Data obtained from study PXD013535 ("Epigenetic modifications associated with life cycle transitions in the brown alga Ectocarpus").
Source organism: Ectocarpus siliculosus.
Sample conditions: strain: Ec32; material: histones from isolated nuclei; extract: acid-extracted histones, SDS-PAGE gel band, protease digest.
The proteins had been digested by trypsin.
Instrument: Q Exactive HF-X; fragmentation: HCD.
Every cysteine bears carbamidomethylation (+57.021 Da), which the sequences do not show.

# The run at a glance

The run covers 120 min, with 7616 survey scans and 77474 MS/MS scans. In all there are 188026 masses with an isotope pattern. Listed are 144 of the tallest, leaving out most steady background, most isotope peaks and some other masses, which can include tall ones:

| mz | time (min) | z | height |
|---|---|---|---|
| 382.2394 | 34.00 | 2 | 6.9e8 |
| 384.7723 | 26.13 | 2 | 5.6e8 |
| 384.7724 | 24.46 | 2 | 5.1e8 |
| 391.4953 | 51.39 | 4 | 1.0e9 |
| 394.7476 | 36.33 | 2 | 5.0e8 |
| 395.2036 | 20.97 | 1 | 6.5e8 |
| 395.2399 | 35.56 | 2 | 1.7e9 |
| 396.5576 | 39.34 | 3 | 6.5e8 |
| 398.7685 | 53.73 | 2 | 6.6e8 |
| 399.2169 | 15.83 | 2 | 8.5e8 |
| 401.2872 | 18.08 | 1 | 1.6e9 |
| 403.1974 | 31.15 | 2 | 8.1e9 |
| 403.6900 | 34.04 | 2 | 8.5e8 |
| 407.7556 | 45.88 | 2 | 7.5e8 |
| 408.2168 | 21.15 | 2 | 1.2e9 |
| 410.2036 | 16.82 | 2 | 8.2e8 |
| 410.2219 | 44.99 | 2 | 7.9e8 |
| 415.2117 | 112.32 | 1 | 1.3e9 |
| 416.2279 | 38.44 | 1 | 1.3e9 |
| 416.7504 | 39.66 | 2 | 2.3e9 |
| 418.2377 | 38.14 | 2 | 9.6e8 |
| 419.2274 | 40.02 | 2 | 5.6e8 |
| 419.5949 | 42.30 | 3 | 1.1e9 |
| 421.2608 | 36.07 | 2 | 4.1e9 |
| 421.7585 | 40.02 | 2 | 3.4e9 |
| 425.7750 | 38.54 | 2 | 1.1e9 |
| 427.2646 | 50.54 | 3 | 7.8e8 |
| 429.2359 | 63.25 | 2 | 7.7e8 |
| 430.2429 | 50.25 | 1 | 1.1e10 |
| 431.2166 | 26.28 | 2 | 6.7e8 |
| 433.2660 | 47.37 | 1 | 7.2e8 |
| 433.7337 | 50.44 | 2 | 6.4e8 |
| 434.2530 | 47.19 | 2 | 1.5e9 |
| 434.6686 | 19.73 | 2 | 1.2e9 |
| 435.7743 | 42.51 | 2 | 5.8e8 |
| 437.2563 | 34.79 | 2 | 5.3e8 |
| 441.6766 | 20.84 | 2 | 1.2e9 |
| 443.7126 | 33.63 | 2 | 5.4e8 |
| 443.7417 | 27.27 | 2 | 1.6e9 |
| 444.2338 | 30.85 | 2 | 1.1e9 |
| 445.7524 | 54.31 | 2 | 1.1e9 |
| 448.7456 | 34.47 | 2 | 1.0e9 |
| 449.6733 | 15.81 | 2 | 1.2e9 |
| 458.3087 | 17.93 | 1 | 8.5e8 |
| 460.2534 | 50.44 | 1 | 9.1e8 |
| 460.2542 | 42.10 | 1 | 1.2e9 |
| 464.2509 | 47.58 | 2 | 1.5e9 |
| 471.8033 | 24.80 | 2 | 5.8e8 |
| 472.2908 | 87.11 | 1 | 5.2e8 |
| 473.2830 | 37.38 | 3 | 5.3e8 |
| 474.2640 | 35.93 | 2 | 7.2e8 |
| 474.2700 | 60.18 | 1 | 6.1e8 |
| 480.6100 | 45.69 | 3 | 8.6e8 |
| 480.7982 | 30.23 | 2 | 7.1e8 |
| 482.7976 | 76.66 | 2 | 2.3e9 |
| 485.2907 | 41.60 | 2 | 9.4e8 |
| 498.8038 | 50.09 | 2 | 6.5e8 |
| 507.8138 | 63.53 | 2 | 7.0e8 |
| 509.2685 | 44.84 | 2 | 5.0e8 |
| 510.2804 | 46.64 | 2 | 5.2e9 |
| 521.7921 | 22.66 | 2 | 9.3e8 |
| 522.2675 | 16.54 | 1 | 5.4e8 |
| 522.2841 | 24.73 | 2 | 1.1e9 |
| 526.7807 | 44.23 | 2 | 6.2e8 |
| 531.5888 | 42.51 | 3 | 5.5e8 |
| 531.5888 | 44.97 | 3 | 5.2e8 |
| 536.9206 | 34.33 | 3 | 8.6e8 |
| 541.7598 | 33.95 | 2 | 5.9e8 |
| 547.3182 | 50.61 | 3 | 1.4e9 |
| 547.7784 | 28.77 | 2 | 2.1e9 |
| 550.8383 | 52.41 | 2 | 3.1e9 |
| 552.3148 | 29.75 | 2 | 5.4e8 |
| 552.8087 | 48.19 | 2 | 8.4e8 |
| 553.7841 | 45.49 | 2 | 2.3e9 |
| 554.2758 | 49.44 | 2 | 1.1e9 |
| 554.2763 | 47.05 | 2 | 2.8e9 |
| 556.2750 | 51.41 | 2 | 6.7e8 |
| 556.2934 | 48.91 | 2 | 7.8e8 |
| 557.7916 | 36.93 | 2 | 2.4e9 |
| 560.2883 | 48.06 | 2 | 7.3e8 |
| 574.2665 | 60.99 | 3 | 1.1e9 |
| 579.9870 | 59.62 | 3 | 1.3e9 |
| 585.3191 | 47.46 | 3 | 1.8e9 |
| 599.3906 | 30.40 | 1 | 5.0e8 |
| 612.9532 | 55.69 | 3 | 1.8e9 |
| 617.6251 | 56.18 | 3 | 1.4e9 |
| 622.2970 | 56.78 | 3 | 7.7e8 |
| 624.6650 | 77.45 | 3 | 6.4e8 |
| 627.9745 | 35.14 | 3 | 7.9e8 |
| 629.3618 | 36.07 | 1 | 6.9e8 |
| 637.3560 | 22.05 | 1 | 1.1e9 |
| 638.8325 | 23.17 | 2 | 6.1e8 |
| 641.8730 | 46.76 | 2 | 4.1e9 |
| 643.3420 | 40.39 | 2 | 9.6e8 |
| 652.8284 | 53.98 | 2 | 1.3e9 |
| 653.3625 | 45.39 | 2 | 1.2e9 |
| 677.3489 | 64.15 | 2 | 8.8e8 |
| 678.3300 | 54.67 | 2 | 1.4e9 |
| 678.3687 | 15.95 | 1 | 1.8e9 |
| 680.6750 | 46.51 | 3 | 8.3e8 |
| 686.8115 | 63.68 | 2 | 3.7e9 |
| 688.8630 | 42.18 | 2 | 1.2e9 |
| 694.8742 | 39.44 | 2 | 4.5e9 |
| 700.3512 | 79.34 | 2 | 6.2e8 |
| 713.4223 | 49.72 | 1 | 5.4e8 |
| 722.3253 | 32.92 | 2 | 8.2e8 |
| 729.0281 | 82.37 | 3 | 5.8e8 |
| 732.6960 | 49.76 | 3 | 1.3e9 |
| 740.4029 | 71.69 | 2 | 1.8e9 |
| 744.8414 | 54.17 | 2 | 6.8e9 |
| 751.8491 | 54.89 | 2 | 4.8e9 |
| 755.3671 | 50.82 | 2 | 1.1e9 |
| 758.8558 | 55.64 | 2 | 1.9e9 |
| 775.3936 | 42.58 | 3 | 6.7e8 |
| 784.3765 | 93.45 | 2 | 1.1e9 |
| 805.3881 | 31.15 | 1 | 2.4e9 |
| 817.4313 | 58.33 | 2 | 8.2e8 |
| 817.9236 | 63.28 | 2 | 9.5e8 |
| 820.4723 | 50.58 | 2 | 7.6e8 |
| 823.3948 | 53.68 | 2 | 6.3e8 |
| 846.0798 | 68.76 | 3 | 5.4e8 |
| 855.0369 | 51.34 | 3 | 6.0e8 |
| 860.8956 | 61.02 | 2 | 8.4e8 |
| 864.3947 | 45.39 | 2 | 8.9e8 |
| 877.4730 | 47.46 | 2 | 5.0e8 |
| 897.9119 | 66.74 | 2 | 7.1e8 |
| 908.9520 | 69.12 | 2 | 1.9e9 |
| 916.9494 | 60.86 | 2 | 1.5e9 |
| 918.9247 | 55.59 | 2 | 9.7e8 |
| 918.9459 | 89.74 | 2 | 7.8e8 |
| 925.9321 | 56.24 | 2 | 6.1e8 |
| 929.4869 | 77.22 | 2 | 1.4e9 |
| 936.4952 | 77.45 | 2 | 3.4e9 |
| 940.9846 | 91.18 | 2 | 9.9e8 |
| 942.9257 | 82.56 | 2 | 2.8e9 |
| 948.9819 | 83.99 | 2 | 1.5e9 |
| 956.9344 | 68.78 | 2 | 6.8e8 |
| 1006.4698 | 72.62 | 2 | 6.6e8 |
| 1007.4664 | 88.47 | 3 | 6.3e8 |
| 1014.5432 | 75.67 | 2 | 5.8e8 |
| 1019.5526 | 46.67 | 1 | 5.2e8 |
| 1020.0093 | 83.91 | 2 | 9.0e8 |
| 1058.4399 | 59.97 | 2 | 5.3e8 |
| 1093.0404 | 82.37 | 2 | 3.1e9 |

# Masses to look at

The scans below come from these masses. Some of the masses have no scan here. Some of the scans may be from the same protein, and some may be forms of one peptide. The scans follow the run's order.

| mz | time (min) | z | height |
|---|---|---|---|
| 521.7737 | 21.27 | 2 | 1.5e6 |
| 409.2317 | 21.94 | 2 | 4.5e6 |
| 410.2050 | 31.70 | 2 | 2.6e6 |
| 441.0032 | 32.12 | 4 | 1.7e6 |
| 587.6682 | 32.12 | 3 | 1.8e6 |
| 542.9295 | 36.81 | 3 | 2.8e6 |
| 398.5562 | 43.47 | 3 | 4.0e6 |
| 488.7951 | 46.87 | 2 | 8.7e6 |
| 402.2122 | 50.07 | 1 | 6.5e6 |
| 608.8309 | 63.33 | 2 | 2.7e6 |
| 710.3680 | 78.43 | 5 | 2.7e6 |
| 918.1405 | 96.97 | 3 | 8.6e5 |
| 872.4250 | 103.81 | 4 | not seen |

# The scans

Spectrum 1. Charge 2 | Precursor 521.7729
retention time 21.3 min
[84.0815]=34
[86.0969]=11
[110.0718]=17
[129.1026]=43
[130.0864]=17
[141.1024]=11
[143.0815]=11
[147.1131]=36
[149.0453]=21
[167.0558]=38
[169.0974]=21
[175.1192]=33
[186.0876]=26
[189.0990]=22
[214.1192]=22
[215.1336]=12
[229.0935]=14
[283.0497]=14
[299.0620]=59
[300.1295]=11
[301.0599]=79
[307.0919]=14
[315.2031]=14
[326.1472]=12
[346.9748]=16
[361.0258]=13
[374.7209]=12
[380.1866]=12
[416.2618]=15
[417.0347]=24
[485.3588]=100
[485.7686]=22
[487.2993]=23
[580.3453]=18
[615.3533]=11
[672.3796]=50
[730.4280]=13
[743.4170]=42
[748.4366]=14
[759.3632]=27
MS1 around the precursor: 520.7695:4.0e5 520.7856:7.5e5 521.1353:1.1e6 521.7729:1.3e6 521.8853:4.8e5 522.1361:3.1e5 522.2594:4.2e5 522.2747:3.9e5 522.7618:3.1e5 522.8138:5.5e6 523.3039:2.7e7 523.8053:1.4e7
Matched peaks:
- 175.1192: y1
- 416.2618: y4
- 487.2993: y5
- 615.3533: y6
- 672.3796: y7
- 743.4170: y8
- 300.1295: b4
- 86.0969: imm L/I
First choice: GGGQAGQAGAIR
Estimated confidence: high

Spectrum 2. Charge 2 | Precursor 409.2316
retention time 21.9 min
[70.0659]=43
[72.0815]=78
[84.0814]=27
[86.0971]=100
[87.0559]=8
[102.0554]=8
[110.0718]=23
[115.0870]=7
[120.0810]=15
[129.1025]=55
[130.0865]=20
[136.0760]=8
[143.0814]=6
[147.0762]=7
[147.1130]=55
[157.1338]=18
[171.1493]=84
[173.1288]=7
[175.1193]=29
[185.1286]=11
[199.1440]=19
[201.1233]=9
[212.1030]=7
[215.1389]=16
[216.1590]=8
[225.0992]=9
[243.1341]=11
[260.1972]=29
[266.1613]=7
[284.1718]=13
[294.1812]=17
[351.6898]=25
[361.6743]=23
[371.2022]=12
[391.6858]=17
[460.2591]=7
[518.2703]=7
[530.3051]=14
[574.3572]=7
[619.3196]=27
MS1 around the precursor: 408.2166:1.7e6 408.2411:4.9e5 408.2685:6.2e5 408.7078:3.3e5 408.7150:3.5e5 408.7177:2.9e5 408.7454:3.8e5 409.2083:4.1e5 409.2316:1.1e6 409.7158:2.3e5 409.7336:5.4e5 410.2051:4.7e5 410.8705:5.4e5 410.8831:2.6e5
Matched peaks:
- 147.1130: y1
- 284.1718: y2
- 371.2022: y3
- 518.2703: y4
- 619.3196: y5
- 199.1440: b2
- 129.1025: y1-H2O
- 130.0865: y1-NH3
- 266.1613: y2-H2O
- 171.1493: a2
- 72.0815: imm V
- 84.0814: imm K-NH3
- 110.0718: imm H
- 120.0810: imm F
First choice: VVTFSHK
Estimated confidence: high

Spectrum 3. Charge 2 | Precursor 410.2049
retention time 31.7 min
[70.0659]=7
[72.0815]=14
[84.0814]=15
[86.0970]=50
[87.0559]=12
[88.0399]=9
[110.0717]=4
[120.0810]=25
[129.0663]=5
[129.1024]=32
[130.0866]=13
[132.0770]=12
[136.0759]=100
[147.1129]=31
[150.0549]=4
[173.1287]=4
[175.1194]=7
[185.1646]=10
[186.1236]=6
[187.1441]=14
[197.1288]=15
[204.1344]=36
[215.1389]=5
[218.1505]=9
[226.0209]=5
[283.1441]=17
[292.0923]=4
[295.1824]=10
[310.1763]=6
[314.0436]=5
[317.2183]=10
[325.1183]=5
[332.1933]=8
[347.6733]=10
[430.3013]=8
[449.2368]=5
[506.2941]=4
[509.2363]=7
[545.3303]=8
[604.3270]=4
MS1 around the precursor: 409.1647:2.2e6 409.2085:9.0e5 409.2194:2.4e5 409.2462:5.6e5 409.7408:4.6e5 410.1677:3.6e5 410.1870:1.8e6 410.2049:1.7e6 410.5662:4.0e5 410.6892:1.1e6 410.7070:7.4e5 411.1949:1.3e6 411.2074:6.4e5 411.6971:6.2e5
Matched peaks:
- 147.1129: y1
- 204.1344: y2
- 317.2183: y3
- 430.3013: y4
- 545.3303: y5
- 129.1024: y1-H2O
- 130.0866: y1-NH3
- 186.1236: y2-H2O
- 87.0559: a1
- 84.0814: imm K-NH3
- 86.0970: imm L/I
- 88.0399: imm D
First choice: NCDLLGK
Estimated confidence: medium
Other possibilities: DCNLLGK (very low)
More than one sequence is compatible with the scan.

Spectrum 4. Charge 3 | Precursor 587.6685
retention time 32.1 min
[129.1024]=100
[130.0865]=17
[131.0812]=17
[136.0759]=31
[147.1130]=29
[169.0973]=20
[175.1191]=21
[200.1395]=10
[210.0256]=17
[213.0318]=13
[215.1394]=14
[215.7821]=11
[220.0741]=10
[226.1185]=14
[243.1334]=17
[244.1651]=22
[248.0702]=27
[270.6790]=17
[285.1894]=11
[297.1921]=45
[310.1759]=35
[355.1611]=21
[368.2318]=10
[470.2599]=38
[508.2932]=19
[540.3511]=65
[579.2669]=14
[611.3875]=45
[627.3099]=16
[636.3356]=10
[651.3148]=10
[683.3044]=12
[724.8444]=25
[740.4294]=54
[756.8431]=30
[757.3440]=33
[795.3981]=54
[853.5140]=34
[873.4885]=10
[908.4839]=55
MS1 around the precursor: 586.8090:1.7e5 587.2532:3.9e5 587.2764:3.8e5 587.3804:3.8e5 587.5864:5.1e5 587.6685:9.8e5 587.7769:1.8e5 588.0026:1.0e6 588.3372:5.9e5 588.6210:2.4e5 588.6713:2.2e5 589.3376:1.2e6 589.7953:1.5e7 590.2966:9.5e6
Matched peaks:
- 147.1130: y1
- 244.1651: y2
- 540.3511: y5
- 270.6790: y5^2
- 611.3875: y6
- 740.4294: y7
- 853.5140: y8
- 627.3099: b6
- 795.3981: b8
- 908.4839: b9
- 129.1024: y1-H2O
- 130.0865: y1-NH3
- 297.1921: internal-PAK
- 355.1611: internal-PQE
- 368.2318: internal-APAK
- 636.3356: internal-PQEPAI
First choice: GSKPQEPAIIEAPAKPK
Estimated confidence: high

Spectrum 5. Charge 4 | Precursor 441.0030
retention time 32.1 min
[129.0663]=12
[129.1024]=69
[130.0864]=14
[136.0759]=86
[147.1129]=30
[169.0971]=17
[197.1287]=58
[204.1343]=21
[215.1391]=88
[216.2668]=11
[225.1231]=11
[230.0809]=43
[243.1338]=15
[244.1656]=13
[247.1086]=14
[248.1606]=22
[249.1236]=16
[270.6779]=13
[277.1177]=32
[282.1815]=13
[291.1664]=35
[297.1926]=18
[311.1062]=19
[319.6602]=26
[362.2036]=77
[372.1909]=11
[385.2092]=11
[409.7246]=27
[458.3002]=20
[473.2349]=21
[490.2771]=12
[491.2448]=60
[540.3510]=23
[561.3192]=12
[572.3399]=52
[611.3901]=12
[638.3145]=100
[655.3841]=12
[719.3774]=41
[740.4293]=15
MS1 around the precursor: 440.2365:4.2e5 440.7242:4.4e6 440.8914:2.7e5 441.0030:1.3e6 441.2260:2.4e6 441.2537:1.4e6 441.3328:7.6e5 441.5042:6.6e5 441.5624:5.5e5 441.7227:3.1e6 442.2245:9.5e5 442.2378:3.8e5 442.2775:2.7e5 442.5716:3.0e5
The same neutral mass as scan 4, in a different charge state and at about the same time. Shared peaks include scan 4's y1, y2, y5, y5^2, y6 and y7.
Matched peaks:
- 147.1129: y1
- 244.1656: y2
- 540.3510: y5
- 270.6779: y5^2
- 611.3901: y6
- 740.4293: y7
- 129.1024: y1-H2O
- 130.0864: y1-NH3
- 362.2036: y7-NH3^2
First choice: GSKPQEPAIIEAPAKPK
Estimated confidence: fairly high

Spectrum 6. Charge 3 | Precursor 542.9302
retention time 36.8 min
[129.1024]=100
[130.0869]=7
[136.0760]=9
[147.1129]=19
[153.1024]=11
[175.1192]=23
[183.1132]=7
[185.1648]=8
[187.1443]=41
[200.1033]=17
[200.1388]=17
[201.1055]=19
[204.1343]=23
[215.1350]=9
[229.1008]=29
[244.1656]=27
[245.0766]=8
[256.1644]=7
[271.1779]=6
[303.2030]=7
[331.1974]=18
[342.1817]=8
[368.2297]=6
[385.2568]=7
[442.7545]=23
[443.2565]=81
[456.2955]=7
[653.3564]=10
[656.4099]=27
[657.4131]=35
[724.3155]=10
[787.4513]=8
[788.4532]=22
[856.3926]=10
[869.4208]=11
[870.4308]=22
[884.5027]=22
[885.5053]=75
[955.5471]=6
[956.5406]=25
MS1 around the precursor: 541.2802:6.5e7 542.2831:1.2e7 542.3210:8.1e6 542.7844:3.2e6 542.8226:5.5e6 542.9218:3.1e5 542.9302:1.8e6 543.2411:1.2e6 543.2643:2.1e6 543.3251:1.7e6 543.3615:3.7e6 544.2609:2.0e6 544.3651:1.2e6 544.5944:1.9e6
Matched peaks: none made
First choice: no confident match
Some peaks fit a peptide that may have been co-isolated: KAPMLSAPLR (2+, m/z 542.32): y1 175.1192, b2 200.1388, y3 385.2568, y4 456.2955, y6 656.4099, y7 787.4513, y8 884.5027

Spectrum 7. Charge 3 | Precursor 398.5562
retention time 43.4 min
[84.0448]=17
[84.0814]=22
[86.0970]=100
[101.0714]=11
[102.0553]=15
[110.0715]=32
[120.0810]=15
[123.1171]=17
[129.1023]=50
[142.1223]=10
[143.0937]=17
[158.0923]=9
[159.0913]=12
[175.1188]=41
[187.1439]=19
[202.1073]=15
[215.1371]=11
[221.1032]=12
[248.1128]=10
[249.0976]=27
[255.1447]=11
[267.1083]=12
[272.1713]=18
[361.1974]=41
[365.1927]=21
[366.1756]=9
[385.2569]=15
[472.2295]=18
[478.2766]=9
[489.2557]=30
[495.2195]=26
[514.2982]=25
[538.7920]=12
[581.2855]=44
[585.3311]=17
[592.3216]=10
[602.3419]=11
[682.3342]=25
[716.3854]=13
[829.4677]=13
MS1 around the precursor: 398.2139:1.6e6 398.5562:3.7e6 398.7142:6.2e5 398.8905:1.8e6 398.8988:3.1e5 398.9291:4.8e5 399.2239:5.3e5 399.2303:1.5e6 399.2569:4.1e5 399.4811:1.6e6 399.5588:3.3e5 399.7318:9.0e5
Matched peaks:
- 175.1188: y1
- 361.1974: y2
- 489.2557: y3
- 602.3419: y4
- 716.3854: y5
- 829.4677: y6
- 365.1927: b3
- 478.2766: b4
- 592.3216: b5
- 158.0923: y1-NH3
- 472.2295: y3-NH3
- 84.0448: imm Q-NH3
- 86.0970: imm L/I
- 101.0714: imm Q
- 110.0715: imm H
- 159.0913: imm W
First choice: VQHLNLQWR
Estimated confidence: high

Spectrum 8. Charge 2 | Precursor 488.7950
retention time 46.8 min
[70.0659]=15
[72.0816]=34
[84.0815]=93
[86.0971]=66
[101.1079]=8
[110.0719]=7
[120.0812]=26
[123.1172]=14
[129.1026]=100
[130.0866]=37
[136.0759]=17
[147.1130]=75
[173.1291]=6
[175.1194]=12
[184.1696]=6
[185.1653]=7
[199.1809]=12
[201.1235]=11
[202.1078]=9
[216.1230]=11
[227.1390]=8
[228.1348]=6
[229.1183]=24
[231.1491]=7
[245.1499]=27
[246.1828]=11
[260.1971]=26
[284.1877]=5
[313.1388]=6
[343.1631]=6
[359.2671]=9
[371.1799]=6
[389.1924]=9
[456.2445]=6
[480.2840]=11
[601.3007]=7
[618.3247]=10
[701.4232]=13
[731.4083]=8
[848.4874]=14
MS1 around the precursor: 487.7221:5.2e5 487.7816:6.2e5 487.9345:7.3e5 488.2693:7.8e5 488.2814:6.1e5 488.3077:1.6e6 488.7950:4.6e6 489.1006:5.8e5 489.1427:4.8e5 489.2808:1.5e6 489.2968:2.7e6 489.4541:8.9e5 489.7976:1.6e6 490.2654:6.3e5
Matched peaks:
- 147.1130: y1
- 246.1828: y2
- 359.2671: y3
- 701.4232: y6
- 848.4874: y7
- 618.3247: b5
- 731.4083: b6
- 129.1026: y1-H2O
- 130.0866: y1-NH3
- 601.3007: b5-NH3
- 101.1079: a1
- 480.2840: precursor-NH3^2
- 201.1235: internal-LD-CO
- 228.1348: internal-NL
- 229.1183: internal-LD
- 343.1631: internal-NLD
- 456.2445: internal-NLDL
- 72.0816: imm V
- 84.0815: imm K-NH3
- 86.0971: imm L/I
- 120.0812: imm F
First choice: KFNLDLVK
Estimated confidence: high

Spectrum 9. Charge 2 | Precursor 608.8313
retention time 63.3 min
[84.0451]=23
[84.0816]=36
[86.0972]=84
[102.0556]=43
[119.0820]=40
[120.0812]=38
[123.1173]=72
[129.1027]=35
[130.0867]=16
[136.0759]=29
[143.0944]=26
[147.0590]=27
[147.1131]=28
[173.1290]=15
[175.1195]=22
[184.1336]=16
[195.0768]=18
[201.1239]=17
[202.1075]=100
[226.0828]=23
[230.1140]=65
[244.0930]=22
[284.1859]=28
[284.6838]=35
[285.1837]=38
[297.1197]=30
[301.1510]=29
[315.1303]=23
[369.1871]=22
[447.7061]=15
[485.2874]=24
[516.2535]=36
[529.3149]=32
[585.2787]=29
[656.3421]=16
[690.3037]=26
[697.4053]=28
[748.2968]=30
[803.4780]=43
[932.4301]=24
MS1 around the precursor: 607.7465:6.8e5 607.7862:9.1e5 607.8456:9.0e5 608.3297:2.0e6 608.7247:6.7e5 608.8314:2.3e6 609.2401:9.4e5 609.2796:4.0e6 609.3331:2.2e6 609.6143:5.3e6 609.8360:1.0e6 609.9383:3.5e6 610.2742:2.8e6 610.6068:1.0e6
Matched peaks:
- 175.1195: y1
- 803.4780: y7
- 244.0930: b2
- 315.1303: b3
- 226.0828: b2-H2O
- 297.1197: b3-H2O
- 102.0556: a1
- 84.0451: imm E-H2O
- 86.0972: imm L/I
First choice: ENAVSDILTVR
Estimated confidence: medium
Other possibilities: TQAAFPAPWVK with an M+1 precursor (very low)
More than one sequence is compatible with the scan.

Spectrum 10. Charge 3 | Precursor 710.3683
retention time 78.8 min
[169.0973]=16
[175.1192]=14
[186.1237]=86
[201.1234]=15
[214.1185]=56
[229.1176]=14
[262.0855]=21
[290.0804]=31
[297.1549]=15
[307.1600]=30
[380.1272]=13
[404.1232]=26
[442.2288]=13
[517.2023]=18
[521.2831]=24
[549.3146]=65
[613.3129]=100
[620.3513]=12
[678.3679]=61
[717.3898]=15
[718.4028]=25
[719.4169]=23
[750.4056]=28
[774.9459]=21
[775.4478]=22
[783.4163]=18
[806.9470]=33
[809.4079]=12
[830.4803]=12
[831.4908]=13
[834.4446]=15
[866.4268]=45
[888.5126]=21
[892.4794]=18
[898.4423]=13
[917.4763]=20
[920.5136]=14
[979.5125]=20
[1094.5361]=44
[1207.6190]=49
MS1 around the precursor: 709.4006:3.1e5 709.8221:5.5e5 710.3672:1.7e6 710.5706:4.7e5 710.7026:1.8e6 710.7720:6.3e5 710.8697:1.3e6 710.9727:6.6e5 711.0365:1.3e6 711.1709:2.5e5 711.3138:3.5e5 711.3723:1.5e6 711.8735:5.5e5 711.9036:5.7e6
Matched peaks: none made
First choice: unassigned

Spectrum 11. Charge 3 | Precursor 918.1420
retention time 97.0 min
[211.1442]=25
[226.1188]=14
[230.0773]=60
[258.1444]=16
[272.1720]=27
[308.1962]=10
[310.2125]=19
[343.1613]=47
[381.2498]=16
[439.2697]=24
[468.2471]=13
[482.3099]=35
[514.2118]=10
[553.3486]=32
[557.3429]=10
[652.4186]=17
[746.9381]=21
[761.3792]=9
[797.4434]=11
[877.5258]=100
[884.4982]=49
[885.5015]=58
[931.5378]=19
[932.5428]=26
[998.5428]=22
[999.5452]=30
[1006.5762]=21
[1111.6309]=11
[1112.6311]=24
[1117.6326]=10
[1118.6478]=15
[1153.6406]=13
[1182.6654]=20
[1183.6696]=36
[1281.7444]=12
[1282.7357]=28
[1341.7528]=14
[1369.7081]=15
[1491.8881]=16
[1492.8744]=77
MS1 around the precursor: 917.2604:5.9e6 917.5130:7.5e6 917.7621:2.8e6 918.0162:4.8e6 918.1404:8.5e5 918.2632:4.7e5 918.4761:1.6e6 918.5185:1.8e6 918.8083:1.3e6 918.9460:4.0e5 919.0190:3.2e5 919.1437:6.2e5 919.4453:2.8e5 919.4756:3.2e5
Matched peaks:
- 272.1720: y2
- 482.3099: y4
- 553.3486: y5
- 652.4186: y6
- 877.5258: y8
- 439.2697: y8^2
- 1006.5762: y9
- 1153.6406: y10
- 1369.7081: y12
- 468.2471: b5-H2O
- 258.1444: a3
- 308.1962: internal-PLP
- 381.2498: internal-VAPL
First choice: STPSIISALDPDSVDTFEPQVAPLPR
Estimated confidence: fairly high
Likely also present: NDIPIVALNPGGILNWK (2+, m/z 917.52): b2 230.0773, b3 343.1613, y8 884.4982, y9 998.5428, y10 1111.6309, y11 1182.6654, y12 1281.7444

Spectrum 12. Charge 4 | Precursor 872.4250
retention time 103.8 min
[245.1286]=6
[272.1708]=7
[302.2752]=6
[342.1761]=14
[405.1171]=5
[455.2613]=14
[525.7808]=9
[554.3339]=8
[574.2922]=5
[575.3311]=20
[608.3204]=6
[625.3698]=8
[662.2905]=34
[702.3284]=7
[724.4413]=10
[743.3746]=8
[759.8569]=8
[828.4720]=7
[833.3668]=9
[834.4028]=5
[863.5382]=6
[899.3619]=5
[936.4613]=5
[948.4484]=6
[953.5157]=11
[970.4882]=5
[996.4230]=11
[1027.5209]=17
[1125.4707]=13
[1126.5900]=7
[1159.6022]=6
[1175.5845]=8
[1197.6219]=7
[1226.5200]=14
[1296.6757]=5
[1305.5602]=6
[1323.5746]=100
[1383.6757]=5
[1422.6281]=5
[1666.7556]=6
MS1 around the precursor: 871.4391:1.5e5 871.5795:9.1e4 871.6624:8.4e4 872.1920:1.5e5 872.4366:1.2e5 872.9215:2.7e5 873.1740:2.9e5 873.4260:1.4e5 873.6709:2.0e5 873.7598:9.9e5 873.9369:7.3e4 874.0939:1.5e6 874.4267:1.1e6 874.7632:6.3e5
Matched peaks: none made
First choice: no peptide assigned

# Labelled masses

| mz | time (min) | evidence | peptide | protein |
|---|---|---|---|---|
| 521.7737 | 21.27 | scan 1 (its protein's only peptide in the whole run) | GGGQAGQAGAIR | 30S ribosomal protein S9 (D7FTJ8) (rests on one peptide) |
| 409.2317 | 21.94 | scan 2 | VVTFSHK | PRPL |
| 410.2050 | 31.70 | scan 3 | NCDLLGK (uncertain) | PRPL, if the peptide is right |
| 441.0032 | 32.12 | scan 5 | GSKPQEPAIIEAPAKPK | Similar to ring finger protein 123 (D7G771) |
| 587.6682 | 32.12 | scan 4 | GSKPQEPAIIEAPAKPK | Similar to ring finger protein 123 (D7G771) |
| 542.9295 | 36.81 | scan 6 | unknown | - |
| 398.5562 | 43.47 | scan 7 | VQHLNLQWR | PRPL |
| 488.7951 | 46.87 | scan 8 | KFNLDLVK | PRPL |
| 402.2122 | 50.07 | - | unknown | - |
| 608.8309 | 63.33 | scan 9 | ENAVSDILTVR (uncertain) | Similar to ring finger protein 123 (D7G771), if the peptide is right |
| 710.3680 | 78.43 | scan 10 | unknown | - |
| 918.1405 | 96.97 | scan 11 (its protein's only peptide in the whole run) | STPSIISALDPDSVDTFEPQVAPLPR | UBA domain-containing protein (D7G6Y8) (rests on one peptide) |
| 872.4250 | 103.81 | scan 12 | unknown | - |

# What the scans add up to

- Scans 2, 7 and 8: 3 peptides of 50S ribosomal protein L28 (PRPL, D7G312). These scans cover residues 66-72, 77-85 and 119-126 of its 129 residues. Scan 3 may belong here too.